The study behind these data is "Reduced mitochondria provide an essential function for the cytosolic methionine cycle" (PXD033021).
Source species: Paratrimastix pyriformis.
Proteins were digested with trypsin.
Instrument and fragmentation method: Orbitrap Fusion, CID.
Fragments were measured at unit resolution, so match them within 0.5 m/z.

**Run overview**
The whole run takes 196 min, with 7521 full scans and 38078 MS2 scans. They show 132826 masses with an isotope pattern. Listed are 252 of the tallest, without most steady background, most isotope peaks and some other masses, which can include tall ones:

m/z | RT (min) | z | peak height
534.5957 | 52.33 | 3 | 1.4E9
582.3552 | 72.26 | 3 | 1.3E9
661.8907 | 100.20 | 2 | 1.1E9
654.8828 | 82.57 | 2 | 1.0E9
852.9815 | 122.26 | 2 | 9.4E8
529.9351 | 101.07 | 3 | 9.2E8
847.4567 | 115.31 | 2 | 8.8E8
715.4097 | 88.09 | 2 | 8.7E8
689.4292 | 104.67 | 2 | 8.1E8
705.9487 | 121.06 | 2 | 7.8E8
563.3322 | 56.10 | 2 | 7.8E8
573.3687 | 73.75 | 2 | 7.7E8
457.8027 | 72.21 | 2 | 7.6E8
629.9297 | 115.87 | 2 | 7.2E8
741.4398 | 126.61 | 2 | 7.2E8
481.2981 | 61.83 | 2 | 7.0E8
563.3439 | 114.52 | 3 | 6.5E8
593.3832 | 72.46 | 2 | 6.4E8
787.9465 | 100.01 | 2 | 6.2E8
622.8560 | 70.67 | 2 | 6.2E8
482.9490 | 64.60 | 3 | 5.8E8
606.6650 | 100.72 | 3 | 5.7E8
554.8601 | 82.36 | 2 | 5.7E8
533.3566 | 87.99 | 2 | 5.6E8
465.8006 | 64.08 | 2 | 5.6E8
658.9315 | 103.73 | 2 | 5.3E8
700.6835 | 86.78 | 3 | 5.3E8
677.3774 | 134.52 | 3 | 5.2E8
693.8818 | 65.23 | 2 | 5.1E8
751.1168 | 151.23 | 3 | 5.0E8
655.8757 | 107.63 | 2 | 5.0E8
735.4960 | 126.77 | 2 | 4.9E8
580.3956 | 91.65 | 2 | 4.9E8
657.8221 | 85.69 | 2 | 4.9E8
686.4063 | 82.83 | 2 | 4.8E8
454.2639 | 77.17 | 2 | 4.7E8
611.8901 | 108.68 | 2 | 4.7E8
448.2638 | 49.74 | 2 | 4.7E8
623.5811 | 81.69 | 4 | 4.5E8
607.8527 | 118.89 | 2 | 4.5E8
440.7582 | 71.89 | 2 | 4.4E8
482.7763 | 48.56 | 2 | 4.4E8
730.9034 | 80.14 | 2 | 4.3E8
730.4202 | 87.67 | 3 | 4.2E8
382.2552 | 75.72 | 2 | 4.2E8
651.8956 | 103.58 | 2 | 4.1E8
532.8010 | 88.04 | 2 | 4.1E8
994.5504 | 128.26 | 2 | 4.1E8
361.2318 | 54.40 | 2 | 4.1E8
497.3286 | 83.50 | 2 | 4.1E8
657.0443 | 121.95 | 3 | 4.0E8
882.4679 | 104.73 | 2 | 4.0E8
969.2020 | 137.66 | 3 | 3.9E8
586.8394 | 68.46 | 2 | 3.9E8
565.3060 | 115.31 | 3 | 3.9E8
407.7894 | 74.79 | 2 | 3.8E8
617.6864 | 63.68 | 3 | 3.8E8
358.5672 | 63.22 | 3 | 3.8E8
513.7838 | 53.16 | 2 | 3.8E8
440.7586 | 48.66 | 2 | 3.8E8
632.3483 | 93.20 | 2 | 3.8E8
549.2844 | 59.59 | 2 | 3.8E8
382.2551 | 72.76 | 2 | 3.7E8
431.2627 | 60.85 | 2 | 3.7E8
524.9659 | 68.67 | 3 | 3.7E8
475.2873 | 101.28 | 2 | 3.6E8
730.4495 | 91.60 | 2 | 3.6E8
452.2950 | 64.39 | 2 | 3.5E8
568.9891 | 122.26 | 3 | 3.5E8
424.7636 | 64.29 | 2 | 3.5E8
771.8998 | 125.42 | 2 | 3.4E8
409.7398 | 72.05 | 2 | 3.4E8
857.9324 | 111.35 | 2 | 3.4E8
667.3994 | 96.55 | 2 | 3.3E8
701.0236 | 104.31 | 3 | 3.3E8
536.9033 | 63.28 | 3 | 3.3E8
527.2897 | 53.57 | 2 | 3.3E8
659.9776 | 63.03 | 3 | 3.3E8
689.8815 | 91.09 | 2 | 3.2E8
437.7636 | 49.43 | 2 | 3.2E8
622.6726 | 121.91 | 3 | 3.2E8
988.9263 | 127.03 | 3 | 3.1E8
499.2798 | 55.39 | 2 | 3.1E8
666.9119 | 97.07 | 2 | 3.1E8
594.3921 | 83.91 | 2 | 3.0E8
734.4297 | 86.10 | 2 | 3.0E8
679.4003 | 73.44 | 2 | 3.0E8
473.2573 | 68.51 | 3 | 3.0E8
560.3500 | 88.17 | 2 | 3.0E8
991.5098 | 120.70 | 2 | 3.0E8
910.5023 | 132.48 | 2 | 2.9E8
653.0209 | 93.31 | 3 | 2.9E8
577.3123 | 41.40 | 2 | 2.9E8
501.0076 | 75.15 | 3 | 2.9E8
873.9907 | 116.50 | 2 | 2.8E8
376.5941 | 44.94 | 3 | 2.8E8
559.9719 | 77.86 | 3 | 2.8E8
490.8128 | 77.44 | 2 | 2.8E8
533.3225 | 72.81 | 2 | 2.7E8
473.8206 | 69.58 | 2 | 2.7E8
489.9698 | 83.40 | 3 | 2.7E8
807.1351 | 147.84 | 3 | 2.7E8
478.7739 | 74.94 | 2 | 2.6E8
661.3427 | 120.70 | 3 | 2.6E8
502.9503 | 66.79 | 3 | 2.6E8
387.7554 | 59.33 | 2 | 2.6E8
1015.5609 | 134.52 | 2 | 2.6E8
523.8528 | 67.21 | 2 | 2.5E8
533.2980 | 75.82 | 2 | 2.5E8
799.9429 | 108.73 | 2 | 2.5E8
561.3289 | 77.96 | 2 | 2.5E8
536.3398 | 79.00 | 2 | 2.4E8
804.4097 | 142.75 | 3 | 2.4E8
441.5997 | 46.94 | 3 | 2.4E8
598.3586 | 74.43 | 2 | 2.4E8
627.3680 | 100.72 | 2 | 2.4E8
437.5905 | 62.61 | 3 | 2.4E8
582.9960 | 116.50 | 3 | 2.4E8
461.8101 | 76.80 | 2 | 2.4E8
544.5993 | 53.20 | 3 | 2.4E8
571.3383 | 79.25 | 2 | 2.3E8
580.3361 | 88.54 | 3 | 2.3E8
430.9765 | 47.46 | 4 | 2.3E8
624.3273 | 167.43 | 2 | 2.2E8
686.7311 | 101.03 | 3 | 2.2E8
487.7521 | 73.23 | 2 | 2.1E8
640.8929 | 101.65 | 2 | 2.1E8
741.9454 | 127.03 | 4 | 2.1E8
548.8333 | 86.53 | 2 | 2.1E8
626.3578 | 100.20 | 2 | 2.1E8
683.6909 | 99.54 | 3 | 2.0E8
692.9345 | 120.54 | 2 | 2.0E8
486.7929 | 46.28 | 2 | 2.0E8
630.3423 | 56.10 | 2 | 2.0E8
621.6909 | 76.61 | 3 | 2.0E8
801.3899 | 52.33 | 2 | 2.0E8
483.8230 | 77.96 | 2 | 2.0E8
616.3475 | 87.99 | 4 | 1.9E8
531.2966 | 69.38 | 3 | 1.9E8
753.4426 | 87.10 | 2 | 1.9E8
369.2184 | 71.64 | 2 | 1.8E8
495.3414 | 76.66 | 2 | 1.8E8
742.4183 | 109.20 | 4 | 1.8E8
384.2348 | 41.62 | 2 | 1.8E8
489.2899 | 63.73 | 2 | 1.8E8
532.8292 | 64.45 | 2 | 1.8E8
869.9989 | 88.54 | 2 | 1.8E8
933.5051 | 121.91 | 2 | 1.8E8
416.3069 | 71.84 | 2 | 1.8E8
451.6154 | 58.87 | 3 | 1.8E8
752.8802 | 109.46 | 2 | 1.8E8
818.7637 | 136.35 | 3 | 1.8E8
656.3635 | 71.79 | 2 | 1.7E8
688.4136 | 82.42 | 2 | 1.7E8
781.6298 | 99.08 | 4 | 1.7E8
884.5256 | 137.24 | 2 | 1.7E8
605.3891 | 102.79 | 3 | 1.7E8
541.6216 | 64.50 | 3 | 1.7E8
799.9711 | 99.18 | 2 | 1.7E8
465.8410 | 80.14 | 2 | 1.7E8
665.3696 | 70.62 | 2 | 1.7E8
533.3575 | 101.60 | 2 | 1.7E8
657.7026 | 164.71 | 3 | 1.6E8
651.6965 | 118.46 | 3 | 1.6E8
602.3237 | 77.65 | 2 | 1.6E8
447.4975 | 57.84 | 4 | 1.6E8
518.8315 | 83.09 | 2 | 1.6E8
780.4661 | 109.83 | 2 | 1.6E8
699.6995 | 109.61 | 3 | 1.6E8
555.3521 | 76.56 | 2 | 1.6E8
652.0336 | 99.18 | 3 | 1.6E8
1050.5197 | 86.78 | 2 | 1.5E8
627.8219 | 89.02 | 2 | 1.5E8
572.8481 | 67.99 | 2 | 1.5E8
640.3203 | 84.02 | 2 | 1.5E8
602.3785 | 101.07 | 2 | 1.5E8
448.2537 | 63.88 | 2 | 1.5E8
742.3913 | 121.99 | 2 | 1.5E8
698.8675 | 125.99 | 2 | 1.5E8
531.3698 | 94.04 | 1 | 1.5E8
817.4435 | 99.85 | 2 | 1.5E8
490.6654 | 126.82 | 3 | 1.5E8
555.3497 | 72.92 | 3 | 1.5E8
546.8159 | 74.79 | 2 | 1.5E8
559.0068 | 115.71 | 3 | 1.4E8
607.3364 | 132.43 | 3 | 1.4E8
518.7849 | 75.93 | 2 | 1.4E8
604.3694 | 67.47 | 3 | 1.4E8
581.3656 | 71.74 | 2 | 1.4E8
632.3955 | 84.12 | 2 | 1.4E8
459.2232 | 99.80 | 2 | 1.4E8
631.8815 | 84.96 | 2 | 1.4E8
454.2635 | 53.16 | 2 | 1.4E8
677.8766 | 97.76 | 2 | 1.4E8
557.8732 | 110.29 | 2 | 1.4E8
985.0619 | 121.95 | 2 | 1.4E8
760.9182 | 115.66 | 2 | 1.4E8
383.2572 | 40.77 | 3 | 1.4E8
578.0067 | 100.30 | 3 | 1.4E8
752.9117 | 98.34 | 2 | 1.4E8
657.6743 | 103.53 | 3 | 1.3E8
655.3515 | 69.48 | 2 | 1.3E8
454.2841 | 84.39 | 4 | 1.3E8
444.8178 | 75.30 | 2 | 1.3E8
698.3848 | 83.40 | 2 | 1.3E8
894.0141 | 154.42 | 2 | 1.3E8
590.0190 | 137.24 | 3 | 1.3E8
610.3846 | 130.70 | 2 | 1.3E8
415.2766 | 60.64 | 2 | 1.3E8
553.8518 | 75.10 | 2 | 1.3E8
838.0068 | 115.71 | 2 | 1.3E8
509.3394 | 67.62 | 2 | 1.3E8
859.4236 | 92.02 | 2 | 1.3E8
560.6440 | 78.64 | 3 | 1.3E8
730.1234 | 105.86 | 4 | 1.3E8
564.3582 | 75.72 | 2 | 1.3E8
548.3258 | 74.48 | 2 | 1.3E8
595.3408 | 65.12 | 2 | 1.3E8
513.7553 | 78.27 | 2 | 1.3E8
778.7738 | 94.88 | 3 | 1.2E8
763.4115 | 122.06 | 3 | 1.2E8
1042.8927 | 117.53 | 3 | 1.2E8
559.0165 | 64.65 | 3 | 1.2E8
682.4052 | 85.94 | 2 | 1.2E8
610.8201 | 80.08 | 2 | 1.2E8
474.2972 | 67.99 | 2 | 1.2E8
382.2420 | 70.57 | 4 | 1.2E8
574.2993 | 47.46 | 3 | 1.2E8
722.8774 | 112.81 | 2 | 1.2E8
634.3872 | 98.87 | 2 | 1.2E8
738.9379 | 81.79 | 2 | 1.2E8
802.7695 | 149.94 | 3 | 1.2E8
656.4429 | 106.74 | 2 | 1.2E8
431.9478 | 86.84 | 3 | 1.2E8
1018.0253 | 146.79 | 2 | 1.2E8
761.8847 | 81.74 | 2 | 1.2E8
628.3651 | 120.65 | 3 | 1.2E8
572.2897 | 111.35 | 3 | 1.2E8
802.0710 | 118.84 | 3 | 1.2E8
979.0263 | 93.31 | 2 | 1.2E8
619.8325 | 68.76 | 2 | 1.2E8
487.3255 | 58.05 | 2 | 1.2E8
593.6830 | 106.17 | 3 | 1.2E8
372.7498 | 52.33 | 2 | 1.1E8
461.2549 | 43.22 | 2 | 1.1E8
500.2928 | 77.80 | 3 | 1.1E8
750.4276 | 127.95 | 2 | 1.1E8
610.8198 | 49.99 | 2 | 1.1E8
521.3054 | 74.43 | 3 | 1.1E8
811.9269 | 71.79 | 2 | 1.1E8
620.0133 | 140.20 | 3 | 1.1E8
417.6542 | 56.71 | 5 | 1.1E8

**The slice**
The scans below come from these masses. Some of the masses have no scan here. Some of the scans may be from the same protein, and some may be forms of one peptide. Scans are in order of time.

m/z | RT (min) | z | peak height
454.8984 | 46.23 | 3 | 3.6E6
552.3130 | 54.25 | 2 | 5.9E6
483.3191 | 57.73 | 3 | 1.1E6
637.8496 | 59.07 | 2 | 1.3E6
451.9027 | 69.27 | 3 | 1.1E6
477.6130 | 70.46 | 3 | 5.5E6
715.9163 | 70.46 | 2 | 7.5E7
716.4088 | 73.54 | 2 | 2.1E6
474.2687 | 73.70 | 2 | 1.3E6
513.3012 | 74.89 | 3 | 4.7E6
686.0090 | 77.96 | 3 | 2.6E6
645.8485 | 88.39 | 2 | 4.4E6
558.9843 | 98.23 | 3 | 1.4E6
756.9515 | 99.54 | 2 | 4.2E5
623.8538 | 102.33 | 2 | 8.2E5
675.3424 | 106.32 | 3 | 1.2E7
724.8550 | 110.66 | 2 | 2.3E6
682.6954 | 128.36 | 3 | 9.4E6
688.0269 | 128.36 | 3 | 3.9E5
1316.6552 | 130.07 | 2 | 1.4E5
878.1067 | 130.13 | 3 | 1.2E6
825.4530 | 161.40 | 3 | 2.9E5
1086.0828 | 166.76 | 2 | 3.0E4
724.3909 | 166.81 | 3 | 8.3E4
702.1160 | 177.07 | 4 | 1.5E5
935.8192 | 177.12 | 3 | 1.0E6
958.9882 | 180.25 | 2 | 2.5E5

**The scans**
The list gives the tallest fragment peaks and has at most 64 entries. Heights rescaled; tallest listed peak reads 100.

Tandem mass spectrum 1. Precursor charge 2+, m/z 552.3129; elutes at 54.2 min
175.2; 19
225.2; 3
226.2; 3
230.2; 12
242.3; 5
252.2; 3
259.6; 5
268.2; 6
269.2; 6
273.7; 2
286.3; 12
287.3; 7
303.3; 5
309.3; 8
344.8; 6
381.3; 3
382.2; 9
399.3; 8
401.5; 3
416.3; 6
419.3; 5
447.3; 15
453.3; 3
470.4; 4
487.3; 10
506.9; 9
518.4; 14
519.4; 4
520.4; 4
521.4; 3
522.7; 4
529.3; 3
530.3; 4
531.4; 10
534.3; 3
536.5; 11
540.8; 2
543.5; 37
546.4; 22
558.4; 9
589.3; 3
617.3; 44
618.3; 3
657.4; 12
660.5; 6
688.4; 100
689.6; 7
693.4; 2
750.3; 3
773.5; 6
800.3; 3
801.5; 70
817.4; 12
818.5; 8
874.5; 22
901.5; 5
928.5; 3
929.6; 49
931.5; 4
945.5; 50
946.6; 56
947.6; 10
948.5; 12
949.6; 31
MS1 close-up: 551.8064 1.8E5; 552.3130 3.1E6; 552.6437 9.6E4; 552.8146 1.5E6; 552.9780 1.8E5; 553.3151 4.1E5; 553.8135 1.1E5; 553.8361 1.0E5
First choice: [TMT6plex]-GC[Carbamidomethyl]VAALQR (confidence 0.99)
Protein: Cathepsin B5 cysteine protease (PAPYR_2296, A0ABQ8UQ22)
Fragment ions:
175.2  y1
286.3  y2-17
287.3  b1
303.3  y2
399.3  y3-17
416.3  y3
419.3  a2
447.3  b2
470.4  y4-17
487.3  y4
518.4  a3
543.5  precursor-18(2+)
546.4  b3
558.4  y5
617.3  b4
618.3  b4 iso1
657.4  y6
688.4  b5
689.6  b5 iso1
773.5  a6
801.5  b6
817.4  y7
818.5  y7 iso1
929.6  b7

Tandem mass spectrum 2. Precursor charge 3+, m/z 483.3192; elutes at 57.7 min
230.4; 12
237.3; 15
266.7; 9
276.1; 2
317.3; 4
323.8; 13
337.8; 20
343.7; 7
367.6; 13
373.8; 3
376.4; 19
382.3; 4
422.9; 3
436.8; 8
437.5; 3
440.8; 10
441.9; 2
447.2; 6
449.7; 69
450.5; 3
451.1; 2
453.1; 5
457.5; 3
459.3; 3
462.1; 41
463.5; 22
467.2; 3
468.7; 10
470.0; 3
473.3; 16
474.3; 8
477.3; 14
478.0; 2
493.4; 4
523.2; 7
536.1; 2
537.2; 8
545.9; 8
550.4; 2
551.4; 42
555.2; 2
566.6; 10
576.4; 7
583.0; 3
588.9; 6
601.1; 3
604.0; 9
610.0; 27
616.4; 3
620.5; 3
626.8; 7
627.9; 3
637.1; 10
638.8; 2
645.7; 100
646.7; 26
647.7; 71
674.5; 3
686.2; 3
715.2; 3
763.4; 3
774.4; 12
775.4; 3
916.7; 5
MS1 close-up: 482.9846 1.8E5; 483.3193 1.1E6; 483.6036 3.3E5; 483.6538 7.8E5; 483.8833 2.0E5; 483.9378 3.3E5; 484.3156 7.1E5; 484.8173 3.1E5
First choice: [TMT6plex]-SK[TMT6plex]PTISK[TMT6plex] (confidence 0.90)
Protein: Translocon-associated protein subunit beta (PAPYR_460, A0ABQ8UXJ0)
Fragment ions:
317.3  b1
337.8  b2(2+)
376.4  y1
436.8  b4(2+)
463.5  y2
493.4  b5(2+)
566.6  y6(2+)
576.4  y3
674.5  b2
774.4  y5
775.4  y5 iso1

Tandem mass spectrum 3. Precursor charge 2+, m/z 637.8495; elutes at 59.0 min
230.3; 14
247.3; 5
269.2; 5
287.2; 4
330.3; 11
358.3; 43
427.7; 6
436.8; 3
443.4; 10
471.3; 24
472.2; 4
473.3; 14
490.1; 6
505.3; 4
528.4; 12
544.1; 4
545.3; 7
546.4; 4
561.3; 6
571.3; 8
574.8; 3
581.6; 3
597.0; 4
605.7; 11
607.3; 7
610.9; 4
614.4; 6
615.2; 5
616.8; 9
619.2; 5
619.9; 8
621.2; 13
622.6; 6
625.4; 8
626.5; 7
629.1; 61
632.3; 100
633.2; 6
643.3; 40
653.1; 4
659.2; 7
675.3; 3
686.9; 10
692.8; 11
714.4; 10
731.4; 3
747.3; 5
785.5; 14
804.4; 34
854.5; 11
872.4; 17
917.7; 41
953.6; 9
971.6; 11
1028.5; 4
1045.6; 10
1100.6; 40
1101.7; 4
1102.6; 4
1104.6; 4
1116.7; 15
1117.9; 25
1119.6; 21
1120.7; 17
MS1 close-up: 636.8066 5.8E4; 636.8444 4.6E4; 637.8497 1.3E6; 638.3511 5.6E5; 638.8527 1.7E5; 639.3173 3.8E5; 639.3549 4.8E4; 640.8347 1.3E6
First choice: [TMT6plex]-QLGDAASVER (confidence 0.99)
Protein: B30.2/SPRY domain-containing protein (PAPYR_9781, A0ABQ8UBA0)
Fragment ions:
287.2  y2-17
330.3  a1
358.3  b1
443.4  a2
471.3  b2
473.3  y4-17
490.1  y4
528.4  b3
561.3  y5
614.4  y6-18
625.4  b4-18
629.1  precursor-18(2+)
632.3  y6
633.2  y6 iso1
643.3  b4
714.4  b5
785.5  b6
804.4  y8
854.5  b7-18
872.4  b7
917.7  y9
953.6  b8-18
971.6  b8
1100.6  b9
1101.7  b9 iso1

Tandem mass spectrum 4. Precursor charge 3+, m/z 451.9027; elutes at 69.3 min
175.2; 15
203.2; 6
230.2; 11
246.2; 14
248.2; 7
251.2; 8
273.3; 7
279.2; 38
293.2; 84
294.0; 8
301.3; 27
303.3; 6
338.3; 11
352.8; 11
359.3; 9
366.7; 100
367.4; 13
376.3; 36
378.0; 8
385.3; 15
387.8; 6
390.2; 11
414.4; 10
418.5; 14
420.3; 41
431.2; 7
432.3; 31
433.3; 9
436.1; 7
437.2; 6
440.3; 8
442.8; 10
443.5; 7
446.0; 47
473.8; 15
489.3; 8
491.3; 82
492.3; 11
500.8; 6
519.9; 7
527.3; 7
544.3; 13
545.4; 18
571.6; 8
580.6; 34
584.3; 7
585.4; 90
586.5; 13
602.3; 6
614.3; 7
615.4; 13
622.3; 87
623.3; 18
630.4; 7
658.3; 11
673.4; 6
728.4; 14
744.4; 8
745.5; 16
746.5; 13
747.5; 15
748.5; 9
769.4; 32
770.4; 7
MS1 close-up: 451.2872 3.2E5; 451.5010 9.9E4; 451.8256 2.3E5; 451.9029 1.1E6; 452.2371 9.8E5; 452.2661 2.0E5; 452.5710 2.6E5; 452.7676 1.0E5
First choice: [TMT6plex]-AFHFMTTNR (confidence 0.85)
Protein: Cathepsin B5 cysteine protease (PAPYR_2296, A0ABQ8UQ22)
Fragment ions:
175.2  y1
246.2  y4(2+)
273.3  a1
293.2  b3(2+)
301.3  b1
366.7  b4(2+)
385.3  y6(2+)
390.2  y3
420.3  a2
432.3  b5(2+)
446.0  precursor-18(3+)
473.8  b6-18(2+)
491.3  y4
492.3  y4 iso1
527.3  y8(2+)
585.4  b3
586.5  b3 iso1
622.3  y5
623.3  y5 iso1
769.4  y6
770.4  y6 iso1

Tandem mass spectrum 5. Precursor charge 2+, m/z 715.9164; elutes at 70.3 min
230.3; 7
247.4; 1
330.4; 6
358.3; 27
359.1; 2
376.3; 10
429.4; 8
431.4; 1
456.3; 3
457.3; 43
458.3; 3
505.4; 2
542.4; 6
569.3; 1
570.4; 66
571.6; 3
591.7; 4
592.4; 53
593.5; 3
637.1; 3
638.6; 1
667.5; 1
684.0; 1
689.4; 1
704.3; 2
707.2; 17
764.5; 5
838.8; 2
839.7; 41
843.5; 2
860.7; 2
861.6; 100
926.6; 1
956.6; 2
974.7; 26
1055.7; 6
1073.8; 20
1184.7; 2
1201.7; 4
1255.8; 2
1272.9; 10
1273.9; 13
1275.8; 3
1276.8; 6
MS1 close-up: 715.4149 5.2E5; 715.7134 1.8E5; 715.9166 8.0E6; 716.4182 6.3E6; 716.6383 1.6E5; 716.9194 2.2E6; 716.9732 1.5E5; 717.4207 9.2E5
First choice: [TMT6plex]-QVLPGDSEK[TMT6plex] (confidence 0.99)
Protein: Translocon-associated protein subunit beta (PAPYR_460, A0ABQ8UXJ0)
Fragment ions:
330.4  a1
358.3  b1
359.1  b1 iso1
376.3  y1
429.4  a2
457.3  b2
458.3  b2 iso1
505.4  y2
542.4  a3
570.4  b3
592.4  y3
593.5  y3 iso1
667.5  b4
707.2  precursor-18(2+)
764.5  y5
839.7  b6
843.5  y6-18
861.6  y6
926.6  b7
956.6  y7-18
974.7  y7
1073.8  y8

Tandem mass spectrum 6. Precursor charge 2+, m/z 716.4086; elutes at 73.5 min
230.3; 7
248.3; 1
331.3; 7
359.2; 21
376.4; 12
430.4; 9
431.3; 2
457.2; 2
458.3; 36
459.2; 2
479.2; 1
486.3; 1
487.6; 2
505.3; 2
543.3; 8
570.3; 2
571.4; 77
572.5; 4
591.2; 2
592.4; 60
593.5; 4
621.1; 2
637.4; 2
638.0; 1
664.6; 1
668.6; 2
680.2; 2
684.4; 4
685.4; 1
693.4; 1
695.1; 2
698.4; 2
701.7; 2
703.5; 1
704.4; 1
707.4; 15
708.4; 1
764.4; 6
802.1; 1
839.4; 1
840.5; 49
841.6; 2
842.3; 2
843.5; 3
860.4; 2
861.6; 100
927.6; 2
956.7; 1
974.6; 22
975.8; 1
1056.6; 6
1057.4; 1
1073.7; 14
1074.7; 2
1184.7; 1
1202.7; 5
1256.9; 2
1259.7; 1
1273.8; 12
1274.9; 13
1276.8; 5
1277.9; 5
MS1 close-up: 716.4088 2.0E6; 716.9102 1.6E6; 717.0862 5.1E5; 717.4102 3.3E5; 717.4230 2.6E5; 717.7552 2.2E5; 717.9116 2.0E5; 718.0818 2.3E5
Against scan 5, this peptide measures about 0.98 Da heavier. Recurring here: scan 5's y1, y3, y5, y6, y7 and y8.
First choice: [TMT6plex]-Q[Deamidated]VLPGDSEK[TMT6plex] (confidence 0.99)
Protein: Translocon-associated protein subunit beta (PAPYR_460, A0ABQ8UXJ0)
Fragment ions:
331.3  a1
359.2  b1
376.4  y1
430.4  a2
458.3  b2
459.2  b2 iso1
543.3  a3
571.4  b3
572.5  b3 iso1
592.4  y3
593.5  y3 iso1
668.6  b4
764.4  y5
840.5  b6
841.6  b6 iso1
843.5  y6-18
861.6  y6
927.6  b7
974.6  y7
975.8  y7 iso1
1073.7  y8
1074.7  y8 iso1

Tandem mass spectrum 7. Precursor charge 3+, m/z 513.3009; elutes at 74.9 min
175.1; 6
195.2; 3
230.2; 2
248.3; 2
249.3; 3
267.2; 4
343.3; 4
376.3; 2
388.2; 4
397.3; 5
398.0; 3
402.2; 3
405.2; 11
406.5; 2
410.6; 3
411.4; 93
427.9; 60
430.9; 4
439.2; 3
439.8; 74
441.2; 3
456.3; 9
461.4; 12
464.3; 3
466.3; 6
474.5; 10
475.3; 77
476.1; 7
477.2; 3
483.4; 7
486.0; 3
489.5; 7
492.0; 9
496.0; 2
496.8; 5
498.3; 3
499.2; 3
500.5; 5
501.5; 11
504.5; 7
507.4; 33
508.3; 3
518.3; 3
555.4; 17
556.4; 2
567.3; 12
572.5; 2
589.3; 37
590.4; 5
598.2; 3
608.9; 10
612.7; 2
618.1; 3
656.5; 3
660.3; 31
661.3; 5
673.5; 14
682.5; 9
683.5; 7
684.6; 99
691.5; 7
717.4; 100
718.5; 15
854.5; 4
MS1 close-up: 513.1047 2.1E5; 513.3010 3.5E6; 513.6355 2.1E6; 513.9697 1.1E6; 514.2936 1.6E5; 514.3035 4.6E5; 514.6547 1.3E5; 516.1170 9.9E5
First choice: [TMT6plex]-LLVEHGAALTER (confidence 0.99)
Protein: B30.2/SPRY domain-containing protein (PAPYR_9781, A0ABQ8UBA0)
Fragment ions:
175.1  y1
343.3  b1
388.2  y3-17
405.2  y3
411.4  b5(2+)
427.9  y8(2+)
439.8  b6(2+)
456.3  b2
475.3  b7(2+)
507.4  precursor-18(3+)
518.3  y4
555.4  b3
556.4  b3 iso1
567.3  b9(2+)
589.3  y5
590.4  y5 iso1
608.9  b10-18(2+)
660.3  y6
661.3  y6 iso1
673.5  b11-18(2+)
682.5  b11(2+)
684.6  b4
717.4  y7
718.5  y7 iso1
854.5  y8

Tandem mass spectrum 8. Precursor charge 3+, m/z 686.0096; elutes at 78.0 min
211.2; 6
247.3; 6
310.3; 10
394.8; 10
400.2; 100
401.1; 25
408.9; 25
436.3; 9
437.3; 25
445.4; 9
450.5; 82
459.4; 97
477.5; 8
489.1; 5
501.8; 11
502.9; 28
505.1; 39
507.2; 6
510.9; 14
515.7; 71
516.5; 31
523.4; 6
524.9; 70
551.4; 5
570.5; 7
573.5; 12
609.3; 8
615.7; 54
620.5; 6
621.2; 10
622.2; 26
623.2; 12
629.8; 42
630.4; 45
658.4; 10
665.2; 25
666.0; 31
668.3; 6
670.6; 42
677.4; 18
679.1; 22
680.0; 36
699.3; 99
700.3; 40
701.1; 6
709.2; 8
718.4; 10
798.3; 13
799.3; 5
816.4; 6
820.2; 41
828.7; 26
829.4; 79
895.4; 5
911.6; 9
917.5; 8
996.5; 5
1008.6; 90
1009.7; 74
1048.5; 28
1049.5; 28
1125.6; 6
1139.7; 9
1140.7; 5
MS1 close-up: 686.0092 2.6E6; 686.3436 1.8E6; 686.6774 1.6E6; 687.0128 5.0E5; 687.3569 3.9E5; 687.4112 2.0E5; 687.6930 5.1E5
First choice: [TMT6plex]-YNDGHTMPLVPSDPQR (confidence 0.99)
Protein: Major royal jelly protein (PAPYR_7265, A0ABQ8UJ78)
Fragment ions:
400.2  y3
401.1  y3 iso1
408.9  b5(2+)
459.4  b6(2+)
505.1  y9(2+)
507.2  b2
524.9  b7(2+)
570.5  y10(2+)
573.5  b8(2+)
622.2  b3
623.2  b3 iso1
629.8  b9(2+)
699.3  y6
700.3  y6 iso1
798.3  y7 or b5-18
816.4  b5
829.4  b13(2+)
911.6  y8
917.5  b6
1008.6  y9
1048.5  b7
1139.7  y10
1140.7  y10 iso1

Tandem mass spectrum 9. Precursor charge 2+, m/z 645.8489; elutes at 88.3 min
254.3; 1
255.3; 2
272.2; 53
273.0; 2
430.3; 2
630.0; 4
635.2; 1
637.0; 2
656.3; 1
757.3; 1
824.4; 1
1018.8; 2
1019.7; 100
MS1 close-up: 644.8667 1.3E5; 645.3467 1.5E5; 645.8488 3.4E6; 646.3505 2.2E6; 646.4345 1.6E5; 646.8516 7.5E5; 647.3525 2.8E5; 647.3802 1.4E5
First choice: [TMT6plex]-SLPETFDPR (confidence 0.99)
Protein: Cathepsin B5 cysteine protease (PAPYR_2296, A0ABQ8UQ22)
Fragment ions:
272.2  y2
430.3  b2
656.3  b4
1019.7  b7

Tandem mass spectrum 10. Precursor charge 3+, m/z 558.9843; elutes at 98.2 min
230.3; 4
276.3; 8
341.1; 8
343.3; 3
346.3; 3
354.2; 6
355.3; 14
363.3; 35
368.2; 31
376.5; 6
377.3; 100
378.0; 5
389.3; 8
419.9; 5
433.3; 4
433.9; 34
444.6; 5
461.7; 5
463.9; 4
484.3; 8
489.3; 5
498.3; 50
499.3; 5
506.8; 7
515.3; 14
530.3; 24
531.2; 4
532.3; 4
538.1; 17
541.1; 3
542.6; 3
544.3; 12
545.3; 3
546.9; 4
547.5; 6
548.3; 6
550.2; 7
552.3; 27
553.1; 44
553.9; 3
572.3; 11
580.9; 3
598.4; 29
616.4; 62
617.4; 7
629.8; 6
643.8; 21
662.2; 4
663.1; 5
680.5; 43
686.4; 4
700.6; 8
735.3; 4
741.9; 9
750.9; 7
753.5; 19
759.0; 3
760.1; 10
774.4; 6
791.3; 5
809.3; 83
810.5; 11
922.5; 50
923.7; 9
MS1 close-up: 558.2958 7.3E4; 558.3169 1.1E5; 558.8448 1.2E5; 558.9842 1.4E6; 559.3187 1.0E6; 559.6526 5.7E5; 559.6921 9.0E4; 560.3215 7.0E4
First choice: [TMT6plex]-TIATHLEQYLTR (confidence 0.99)
Protein: Vacuolar protein sorting-associated protein 4A (PAPYR_3255, A0ABQ8UQ55)
Fragment ions:
276.3  y2
377.3  b5(2+)
389.3  y3
433.9  b6(2+)
461.7  y7(2+)
498.3  b7(2+)
515.3  b3
530.3  y8(2+)
552.3  y4
553.1  precursor-18(3+)
580.9  y9(2+)
598.4  b4-18
616.4  b4 or y10(2+)
643.8  b9(2+)
680.5  y5
700.6  b10(2+)
741.9  b11-18(2+)
750.9  b11(2+)
753.5  b5
809.3  y6
810.5  y6 iso1
922.5  y7
923.7  y7 iso1

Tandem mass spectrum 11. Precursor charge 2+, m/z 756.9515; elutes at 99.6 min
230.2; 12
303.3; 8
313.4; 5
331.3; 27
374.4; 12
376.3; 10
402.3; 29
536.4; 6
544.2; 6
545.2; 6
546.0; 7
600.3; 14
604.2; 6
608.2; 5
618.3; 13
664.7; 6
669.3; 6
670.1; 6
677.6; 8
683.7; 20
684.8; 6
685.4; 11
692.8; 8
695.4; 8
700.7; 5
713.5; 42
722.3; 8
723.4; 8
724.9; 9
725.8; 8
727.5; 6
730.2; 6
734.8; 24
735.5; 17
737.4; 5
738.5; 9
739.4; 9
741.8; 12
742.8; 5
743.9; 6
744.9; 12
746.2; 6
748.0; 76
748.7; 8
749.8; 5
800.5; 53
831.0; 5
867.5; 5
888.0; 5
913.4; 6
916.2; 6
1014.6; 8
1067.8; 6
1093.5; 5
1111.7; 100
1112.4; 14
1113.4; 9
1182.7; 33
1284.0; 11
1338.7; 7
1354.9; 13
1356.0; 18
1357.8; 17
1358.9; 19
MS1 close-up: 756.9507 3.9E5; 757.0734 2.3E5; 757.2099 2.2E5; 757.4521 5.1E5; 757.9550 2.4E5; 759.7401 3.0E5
First choice: [TMT6plex]-TAPTLPGLSATVR (confidence 0.99)
Protein: non-specific serine/threonine protein kinase (PAPYR_5595, A0ABQ8UHB3)
Fragment ions:
303.3  a1
331.3  b1
374.4  a2
402.3  b2
600.3  b4
685.4  a5 or y7-18
695.4  b5-18
713.5  b5
748.0  precursor-18(2+)
800.5  y8
867.5  b7
1014.6  y10
1067.8  b9
1111.7  y11
1182.7  y12
1338.7  b12

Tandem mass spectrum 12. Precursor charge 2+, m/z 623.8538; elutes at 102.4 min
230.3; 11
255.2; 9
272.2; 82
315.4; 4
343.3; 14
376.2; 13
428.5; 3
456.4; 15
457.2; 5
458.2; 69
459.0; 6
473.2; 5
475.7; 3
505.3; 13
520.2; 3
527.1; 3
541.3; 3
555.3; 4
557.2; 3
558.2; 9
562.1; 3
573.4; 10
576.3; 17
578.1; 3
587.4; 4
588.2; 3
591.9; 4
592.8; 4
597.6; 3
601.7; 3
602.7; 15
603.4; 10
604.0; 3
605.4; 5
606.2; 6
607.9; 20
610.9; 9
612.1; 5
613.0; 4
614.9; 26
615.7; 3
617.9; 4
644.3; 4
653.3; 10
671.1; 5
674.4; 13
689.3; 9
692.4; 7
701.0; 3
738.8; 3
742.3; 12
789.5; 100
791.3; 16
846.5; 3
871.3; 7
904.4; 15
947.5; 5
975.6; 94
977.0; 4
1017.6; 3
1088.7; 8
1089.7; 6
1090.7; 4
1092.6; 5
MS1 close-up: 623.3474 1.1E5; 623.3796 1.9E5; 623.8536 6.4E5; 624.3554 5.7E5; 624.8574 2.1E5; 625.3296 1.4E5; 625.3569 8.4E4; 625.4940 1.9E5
First choice: [TMT6plex]-LIFAN[Deamidated]GEPR (confidence 0.99)
Protein: Major royal jelly protein (PAPYR_7265, A0ABQ8UJ78)
Fragment ions:
255.2  y2-17
272.2  y2
315.4  a1
343.3  b1
428.5  a2
456.4  b2
458.2  y4
555.3  y5-18
573.4  y5
603.4  b3
614.9  precursor-18(2+)
644.3  y6
674.4  b4
789.5  b5
791.3  y7
846.5  b6
904.4  y8
975.6  b7

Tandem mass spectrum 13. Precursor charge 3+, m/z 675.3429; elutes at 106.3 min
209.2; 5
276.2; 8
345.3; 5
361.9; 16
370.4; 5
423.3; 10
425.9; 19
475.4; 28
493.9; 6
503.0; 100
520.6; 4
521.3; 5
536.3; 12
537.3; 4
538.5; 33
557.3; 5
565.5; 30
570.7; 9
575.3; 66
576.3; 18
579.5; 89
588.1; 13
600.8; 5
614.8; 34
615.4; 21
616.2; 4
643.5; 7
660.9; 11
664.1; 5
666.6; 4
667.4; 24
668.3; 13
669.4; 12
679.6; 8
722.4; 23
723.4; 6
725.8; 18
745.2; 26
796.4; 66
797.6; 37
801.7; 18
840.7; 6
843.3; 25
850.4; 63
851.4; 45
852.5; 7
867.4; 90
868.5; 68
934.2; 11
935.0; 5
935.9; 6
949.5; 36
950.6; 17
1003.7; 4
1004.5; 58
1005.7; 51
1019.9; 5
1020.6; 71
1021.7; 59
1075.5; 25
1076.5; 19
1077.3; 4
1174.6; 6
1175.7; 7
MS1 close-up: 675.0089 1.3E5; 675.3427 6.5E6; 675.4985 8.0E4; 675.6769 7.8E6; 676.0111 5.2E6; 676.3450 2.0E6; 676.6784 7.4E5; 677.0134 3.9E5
First choice: [TMT6plex]-DTEFQVAHAEMLTFR (confidence 0.99)
Protein: Translocon-associated protein subunit beta (PAPYR_460, A0ABQ8UXJ0)
Fragment ions:
345.3  b1
361.9  b4(2+)
423.3  y3
425.9  b5(2+) or y7-17(2+)
475.4  b6(2+)
493.9  y8-18(2+)
503.0  y8(2+)
536.3  y4
537.3  y4 iso1
538.5  y9(2+)
557.3  b3-18
575.3  b3
576.3  b3 iso1
579.5  b8(2+)
588.1  y10(2+)
614.8  b9(2+)
667.4  y5
668.3  y5 iso1
679.6  b10(2+)
722.4  b4
723.4  b4 iso1
725.8  y12(2+)
745.2  b11(2+)
796.4  y6
797.6  y6 iso1
801.7  b12(2+)
850.4  b5
867.4  y7
949.5  b6
950.6  b6 iso1
1004.5  y8
1020.6  b7
1021.7  b7 iso1
1075.5  y9
1076.5  y9 iso1
1174.6  y10

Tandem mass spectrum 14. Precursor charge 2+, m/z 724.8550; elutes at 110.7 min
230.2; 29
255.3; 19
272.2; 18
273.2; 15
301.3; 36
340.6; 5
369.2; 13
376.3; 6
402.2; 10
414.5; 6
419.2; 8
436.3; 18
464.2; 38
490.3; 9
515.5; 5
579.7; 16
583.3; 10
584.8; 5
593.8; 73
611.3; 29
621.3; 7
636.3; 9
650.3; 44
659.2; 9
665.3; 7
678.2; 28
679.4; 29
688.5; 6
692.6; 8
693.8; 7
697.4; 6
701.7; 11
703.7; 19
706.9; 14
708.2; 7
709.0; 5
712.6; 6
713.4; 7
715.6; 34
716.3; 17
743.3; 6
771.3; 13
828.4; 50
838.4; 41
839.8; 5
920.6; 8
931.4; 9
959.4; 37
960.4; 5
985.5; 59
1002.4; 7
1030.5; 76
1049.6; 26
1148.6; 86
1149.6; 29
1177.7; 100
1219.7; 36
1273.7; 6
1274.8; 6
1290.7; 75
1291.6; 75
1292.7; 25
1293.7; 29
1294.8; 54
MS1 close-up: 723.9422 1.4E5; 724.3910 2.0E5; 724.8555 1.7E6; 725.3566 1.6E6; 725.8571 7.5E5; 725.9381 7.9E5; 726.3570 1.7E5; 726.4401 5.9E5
First choice: [TMT6plex]-AYFC[Carbamidomethyl]GMAFPR (confidence 0.99)
Protein: Cathepsin B5 cysteine protease (PAPYR_2296, A0ABQ8UQ22)
Fragment ions:
272.2  y2
301.3  b1
402.2  y3-17
419.2  y3
436.3  a2
464.2  b2
490.3  y4
583.3  a3
611.3  b3
621.3  y5
678.2  y6
715.6  precursor-18(2+)
771.3  b4
828.4  b5
838.4  y7
959.4  b6
960.4  b6 iso1
985.5  y8
1030.5  b7
1148.6  y9
1149.6  y9 iso1
1177.7  b8

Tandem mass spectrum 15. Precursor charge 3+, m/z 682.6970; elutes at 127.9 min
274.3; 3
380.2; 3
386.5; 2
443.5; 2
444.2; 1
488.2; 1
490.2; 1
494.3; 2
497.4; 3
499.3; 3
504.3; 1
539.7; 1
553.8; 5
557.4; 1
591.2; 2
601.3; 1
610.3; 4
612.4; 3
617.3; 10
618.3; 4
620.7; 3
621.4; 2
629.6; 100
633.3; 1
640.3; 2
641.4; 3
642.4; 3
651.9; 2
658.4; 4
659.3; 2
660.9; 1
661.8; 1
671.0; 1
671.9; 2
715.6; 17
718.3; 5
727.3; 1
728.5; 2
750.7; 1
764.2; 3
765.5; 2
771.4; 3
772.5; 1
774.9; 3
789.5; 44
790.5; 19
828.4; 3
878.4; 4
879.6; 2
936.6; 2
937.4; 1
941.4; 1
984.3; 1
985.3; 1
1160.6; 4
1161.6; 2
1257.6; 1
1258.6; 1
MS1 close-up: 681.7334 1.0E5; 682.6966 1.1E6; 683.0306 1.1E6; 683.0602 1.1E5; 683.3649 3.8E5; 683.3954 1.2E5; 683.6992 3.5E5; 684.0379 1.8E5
First choice: [TMT6plex]-TIITMPPGQNFPMDVR (confidence 0.99)
Protein: Translocon-associated protein subunit beta (PAPYR_460, A0ABQ8UXJ0)
Fragment ions:
274.3  y2
617.3  y5
618.3  y5 iso1
629.6  y11(2+)
658.4  b4
659.3  b4 iso1
715.6  b11(2+)
771.4  b5-18
772.5  b5-18 iso1
789.5  b5
790.5  b5 iso1
878.4  y7
1160.6  y10
1161.6  y10 iso1

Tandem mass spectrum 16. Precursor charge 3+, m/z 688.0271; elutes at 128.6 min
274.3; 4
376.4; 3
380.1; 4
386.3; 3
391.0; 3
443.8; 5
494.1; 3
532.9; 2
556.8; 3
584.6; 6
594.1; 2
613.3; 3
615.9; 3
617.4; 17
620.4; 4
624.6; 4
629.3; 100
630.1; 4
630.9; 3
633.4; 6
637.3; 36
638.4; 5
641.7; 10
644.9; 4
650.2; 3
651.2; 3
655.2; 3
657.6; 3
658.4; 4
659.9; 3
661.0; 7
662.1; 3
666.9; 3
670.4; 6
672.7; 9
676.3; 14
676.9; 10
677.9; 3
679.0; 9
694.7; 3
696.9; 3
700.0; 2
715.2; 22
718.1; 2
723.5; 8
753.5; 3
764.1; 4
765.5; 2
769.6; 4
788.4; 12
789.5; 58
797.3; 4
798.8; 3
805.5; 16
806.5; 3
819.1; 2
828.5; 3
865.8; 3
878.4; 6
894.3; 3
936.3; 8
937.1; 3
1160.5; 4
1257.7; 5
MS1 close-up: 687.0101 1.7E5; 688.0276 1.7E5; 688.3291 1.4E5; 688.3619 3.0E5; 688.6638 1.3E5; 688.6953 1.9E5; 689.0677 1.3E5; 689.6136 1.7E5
Compared with scan 15, this peptide measures about 15.99 Da heavier. Recurring here: scan 15's b4, y5, y7, y10 and y11(2+). Moved by the same mass, divided by the ion's charge: that scan's b5 to 805.5, b11(2+) to 723.5.
First choice: [TMT6plex]-TIITM[Oxidation]PPGQNFPMDVR (confidence 0.98)
Protein: Translocon-associated protein subunit beta (PAPYR_460, A0ABQ8UXJ0)
Fragment ions:
617.4  y5
629.3  y11(2+)
658.4  b4
723.5  b11(2+)
753.5  y13(2+)
788.4  b5-17
805.5  b5
806.5  b5 iso1
878.4  y7
1160.5  y10
1257.7  y11

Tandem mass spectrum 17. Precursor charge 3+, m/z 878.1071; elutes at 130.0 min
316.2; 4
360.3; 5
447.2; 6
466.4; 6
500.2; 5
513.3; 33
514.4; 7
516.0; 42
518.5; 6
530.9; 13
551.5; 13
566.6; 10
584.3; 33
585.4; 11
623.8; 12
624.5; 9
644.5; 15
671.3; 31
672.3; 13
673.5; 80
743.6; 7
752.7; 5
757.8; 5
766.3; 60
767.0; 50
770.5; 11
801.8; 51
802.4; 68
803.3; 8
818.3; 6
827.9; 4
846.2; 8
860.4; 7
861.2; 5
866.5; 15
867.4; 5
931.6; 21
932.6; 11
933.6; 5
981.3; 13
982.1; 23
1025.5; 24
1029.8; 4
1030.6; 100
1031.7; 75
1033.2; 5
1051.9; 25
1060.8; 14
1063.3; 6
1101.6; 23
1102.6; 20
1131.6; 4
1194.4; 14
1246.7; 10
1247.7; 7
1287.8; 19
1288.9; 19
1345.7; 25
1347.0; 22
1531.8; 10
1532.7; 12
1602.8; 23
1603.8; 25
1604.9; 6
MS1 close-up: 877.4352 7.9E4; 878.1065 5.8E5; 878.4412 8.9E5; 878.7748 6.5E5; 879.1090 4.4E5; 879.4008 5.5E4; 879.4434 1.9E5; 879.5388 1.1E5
First choice: [TMT6plex]-GANEC[Carbamidomethyl]GIEADVWAPYVSAPAVAR (confidence 0.99)
Protein: Cathepsin B5 cysteine protease (PAPYR_2296, A0ABQ8UQ22)
Fragment ions:
466.4  b7(2+)
513.3  y5
514.4  y5 iso1
516.0  y10(2+)
530.9  b8(2+)
551.5  y11(2+)
584.3  y6
585.4  y6 iso1
623.8  b10(2+)
644.5  y12(2+)
671.3  y7
672.3  y7 iso1
673.5  b11(2+)
766.3  b12(2+)
770.5  y8
801.8  b13(2+)
818.3  b6
931.6  b7
932.6  b7 iso1
981.3  b16(2+)
1030.6  y10
1031.7  y10 iso1
1060.8  b18(2+)
1101.6  y11
1102.6  y11 iso1
1131.6  b9
1194.4  b21(2+)
1246.7  b10
1247.7  b10 iso1
1287.8  y12
1345.7  b11
1531.8  b12
1532.7  b12 iso1
1602.8  b13
1603.8  b13 iso1

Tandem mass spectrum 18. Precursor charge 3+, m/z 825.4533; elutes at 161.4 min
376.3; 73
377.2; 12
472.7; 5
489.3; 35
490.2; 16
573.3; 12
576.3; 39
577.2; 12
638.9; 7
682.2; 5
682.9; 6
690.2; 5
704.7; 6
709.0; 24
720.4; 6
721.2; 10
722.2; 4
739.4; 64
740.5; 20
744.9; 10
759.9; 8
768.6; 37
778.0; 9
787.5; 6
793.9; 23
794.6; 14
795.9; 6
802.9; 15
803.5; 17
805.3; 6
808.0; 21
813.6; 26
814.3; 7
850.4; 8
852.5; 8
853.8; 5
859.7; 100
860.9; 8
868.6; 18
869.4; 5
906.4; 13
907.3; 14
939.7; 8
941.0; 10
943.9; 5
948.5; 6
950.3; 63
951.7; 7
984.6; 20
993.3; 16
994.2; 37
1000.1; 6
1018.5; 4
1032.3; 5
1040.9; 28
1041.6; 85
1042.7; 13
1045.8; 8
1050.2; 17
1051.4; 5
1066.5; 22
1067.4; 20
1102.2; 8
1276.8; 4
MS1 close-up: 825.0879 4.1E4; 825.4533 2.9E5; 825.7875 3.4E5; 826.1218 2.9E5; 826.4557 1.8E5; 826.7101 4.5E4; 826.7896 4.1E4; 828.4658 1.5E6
First choice: [TMT6plex]-ETLFWC[Carbamidomethyl]PLSATSLYSIK[TMT6plex] (confidence 0.99)
Protein: Major royal jelly protein (PAPYR_7265, A0ABQ8UJ78)
Fragment ions:
376.3  y1
377.2  y1 iso1
489.3  y2
573.3  b3
576.3  y3
577.2  y3 iso1
638.9  b8(2+)
709.0  b10-18(2+)
720.4  b4
739.4  y4
740.5  y4 iso1
768.6  b11(2+)
802.9  b12-18(2+)
852.5  y5
859.7  b13-18(2+)
868.6  b13(2+)
906.4  b5
939.7  y6
941.0  b14-18(2+)
950.3  b14(2+)
951.7  y14(2+)
984.6  b15-18(2+)
993.3  b15(2+)
1066.5  b6
1276.8  b8

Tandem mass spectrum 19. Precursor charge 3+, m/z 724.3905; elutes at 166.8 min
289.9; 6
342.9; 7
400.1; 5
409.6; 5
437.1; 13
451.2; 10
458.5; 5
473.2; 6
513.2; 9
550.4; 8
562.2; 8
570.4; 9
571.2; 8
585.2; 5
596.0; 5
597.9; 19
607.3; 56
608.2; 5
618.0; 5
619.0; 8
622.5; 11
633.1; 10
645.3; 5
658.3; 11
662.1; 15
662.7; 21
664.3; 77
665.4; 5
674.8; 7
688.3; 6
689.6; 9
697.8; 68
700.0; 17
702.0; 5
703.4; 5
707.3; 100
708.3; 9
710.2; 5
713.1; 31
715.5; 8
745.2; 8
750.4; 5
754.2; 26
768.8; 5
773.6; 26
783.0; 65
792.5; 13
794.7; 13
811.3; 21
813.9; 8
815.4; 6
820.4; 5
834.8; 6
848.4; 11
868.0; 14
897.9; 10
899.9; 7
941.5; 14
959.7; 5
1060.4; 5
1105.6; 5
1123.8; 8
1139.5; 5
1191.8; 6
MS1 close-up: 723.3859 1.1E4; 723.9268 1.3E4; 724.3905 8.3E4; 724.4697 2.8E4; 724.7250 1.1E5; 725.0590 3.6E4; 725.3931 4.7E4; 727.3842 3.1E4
First choice: [TMT6plex]-LIDSDPGPVAEALGGLFDR (confidence 0.99)
Protein: Uncharacterized protein (PAPYR_2768, A0ABQ8UT71)
Fragment ions:
437.1  y3
550.4  y4
562.2  b9(2+)
597.9  b10(2+)
607.3  y5
608.2  y5 iso1
658.3  b4
662.7  b11(2+)
664.3  y6
665.4  y6 iso1
697.8  b12(2+)
700.0  y14(2+)
754.2  b13(2+)
773.6  b5
783.0  b14(2+)
811.3  b15(2+)
848.4  y8
868.0  b16(2+)
941.5  b17(2+)
1105.6  b9-18
1123.8  b9

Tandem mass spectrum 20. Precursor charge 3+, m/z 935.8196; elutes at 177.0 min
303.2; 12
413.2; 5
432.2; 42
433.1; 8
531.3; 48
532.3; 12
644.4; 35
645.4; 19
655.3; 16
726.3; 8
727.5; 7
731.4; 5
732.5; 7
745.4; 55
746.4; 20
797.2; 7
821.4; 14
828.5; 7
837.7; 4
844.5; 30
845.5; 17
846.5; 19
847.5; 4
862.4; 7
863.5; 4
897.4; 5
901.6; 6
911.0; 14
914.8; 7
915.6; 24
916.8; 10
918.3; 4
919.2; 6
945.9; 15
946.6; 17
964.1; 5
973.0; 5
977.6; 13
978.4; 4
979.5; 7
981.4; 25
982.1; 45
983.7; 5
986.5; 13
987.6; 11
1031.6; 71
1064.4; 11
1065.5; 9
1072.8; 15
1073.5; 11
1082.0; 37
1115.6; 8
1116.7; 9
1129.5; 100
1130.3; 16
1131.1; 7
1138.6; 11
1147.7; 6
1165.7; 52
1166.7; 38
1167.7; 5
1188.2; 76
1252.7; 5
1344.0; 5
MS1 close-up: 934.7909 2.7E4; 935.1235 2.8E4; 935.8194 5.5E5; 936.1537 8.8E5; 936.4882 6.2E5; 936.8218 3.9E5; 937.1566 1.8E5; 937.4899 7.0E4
First choice: [TMT6plex]-TSLLSDMSTPEADLEAAVTLVEQR (confidence 0.99)
Protein: Major royal jelly protein (PAPYR_7265, A0ABQ8UJ78)
Fragment ions:
303.2  y2
432.2  y3
433.1  y3 iso1
531.3  y4 or b3
644.4  y5
645.4  y5 iso1
731.4  b5
745.4  y6
746.4  y6 iso1
821.4  y15(2+)
828.5  b6-18
844.5  y7
845.5  y7 iso1
846.5  b6
847.5  b6 iso1
897.4  y8-18
901.6  b15-18(2+)
915.6  y8
916.8  y8 iso1
945.9  b16(2+)
977.6  b7
978.4  b7 iso1
981.4  b17(2+)
986.5  y9
1072.8  b19-18(2+) or y20-18(2+)
1082.0  y20(2+) or b19(2+)
1115.6  y10
1147.7  b9-18
1165.7  b9
1166.7  b9 iso1

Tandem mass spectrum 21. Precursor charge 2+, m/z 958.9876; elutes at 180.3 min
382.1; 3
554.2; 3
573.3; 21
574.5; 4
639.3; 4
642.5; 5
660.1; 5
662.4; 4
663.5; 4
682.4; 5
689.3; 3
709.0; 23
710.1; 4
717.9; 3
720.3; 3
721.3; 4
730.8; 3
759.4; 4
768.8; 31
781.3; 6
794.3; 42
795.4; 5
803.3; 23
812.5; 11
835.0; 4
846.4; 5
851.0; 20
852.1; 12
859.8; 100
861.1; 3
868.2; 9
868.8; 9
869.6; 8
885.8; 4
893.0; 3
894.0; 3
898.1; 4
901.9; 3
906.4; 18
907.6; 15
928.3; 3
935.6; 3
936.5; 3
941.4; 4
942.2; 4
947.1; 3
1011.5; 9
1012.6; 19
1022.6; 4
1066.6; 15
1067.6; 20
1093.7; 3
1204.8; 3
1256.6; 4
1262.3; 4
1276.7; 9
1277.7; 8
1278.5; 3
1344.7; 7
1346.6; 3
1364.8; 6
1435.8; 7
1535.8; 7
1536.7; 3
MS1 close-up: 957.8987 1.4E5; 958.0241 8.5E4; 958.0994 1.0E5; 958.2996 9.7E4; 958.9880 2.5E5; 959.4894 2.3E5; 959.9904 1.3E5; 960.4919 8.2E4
Against scan 18, the neutral mass is about 557.38 Da lighter. The peaks in common include scan 18's b3, b5, b6 and b8. Moved by the same mass: scan 18's y6 to 382.1 (y3 here).
First choice: [TMT6plex]-ETLFWC[Carbamidomethyl]PLSATSLY (confidence 0.90)
Protein: Major royal jelly protein (PAPYR_7265, A0ABQ8UJ78)
Fragment ions:
382.1  y3
554.2  y5
573.3  b3
906.4  b5
1011.5  y9
1066.6  b6
1276.7  b8
1277.7  b8 iso1
1344.7  y11
1535.8  b11
1536.7  b11 iso1

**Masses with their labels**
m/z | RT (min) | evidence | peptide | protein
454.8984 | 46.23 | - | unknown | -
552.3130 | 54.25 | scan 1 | [TMT6plex]-GC[Carbamidomethyl]VAALQR | Cathepsin B5 cysteine protease (A0ABQ8UQ22)
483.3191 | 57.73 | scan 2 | [TMT6plex]-SK[TMT6plex]PTISK[TMT6plex] | Translocon-associated protein subunit beta (A0ABQ8UXJ0)
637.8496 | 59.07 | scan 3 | [TMT6plex]-QLGDAASVER | B30.2/SPRY domain-containing protein (A0ABQ8UBA0)
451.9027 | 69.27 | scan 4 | [TMT6plex]-AFHFMTTNR | Cathepsin B5 cysteine protease (A0ABQ8UQ22)
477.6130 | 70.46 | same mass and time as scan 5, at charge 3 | [TMT6plex]-QVLPGDSEK[TMT6plex] | Translocon-associated protein subunit beta (A0ABQ8UXJ0)
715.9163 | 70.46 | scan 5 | [TMT6plex]-QVLPGDSEK[TMT6plex] | Translocon-associated protein subunit beta (A0ABQ8UXJ0)
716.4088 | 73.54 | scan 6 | [TMT6plex]-Q[Deamidated]VLPGDSEK[TMT6plex] | Translocon-associated protein subunit beta (A0ABQ8UXJ0)
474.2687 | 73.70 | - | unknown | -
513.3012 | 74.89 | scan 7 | [TMT6plex]-LLVEHGAALTER | B30.2/SPRY domain-containing protein (A0ABQ8UBA0)
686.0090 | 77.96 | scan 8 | [TMT6plex]-YNDGHTMPLVPSDPQR | Major royal jelly protein (A0ABQ8UJ78)
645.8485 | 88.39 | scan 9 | [TMT6plex]-SLPETFDPR | Cathepsin B5 cysteine protease (A0ABQ8UQ22)
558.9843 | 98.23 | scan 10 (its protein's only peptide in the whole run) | [TMT6plex]-TIATHLEQYLTR | Vacuolar protein sorting-associated protein 4A (A0ABQ8UQ55) (rests on one peptide)
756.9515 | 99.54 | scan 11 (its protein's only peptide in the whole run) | [TMT6plex]-TAPTLPGLSATVR | non-specific serine/threonine protein kinase (A0ABQ8UHB3) (rests on one peptide)
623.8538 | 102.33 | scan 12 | [TMT6plex]-LIFAN[Deamidated]GEPR | Major royal jelly protein (A0ABQ8UJ78)
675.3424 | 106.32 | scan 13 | [TMT6plex]-DTEFQVAHAEMLTFR | Translocon-associated protein subunit beta (A0ABQ8UXJ0)
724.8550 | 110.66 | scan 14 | [TMT6plex]-AYFC[Carbamidomethyl]GMAFPR | Cathepsin B5 cysteine protease (A0ABQ8UQ22)
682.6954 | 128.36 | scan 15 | [TMT6plex]-TIITMPPGQNFPMDVR | Translocon-associated protein subunit beta (A0ABQ8UXJ0)
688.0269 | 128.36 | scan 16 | [TMT6plex]-TIITM[Oxidation]PPGQNFPMDVR | Translocon-associated protein subunit beta (A0ABQ8UXJ0)
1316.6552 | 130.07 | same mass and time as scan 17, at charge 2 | [TMT6plex]-GANEC[Carbamidomethyl]GIEADVWAPYVSAPAVAR | Cathepsin B5 cysteine protease (A0ABQ8UQ22)
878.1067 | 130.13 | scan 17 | [TMT6plex]-GANEC[Carbamidomethyl]GIEADVWAPYVSAPAVAR | Cathepsin B5 cysteine protease (A0ABQ8UQ22)
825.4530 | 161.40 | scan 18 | [TMT6plex]-ETLFWC[Carbamidomethyl]PLSATSLYSIK[TMT6plex] | Major royal jelly protein (A0ABQ8UJ78)
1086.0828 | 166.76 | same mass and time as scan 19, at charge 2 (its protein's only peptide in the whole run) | [TMT6plex]-LIDSDPGPVAEALGGLFDR | Uncharacterized protein (A0ABQ8UT71) (rests on one peptide)
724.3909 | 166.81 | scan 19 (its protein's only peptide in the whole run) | [TMT6plex]-LIDSDPGPVAEALGGLFDR | Uncharacterized protein (A0ABQ8UT71) (rests on one peptide)
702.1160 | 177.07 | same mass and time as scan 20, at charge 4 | [TMT6plex]-TSLLSDMSTPEADLEAAVTLVEQR | Major royal jelly protein (A0ABQ8UJ78)
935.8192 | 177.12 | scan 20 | [TMT6plex]-TSLLSDMSTPEADLEAAVTLVEQR | Major royal jelly protein (A0ABQ8UJ78)
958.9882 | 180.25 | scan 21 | [TMT6plex]-ETLFWC[Carbamidomethyl]PLSATSLY | Major royal jelly protein (A0ABQ8UJ78)

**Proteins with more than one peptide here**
- Scans 1, 4, 9, 14 and 17: 5 peptides of Cathepsin B5 cysteine protease (PAPYR_2296, A0ABQ8UQ22). These scans cover residues 13-21, 123-131, 244-266, 331-340 and 446-453 of its 574 residues.
- Scans 2, 5, 6, 13, 15 and 16: 4 peptides of Translocon-associated protein subunit beta (PAPYR_460, A0ABQ8UXJ0). These scans cover residues 40-55, 131-154 and 198-204 of its 206 residues.
- Scans 3 and 7: 2 peptides of B30.2/SPRY domain-containing protein (PAPYR_9781, A0ABQ8UBA0). These scans cover residues 203-212 and 435-446 of its 946 residues.
- Scans 8, 12, 18, 20 and 21: 5 peptides of Major royal jelly protein (PAPYR_7265, A0ABQ8UJ78). These scans cover residues 85-93, 266-306 and 335-350 of its 469 residues.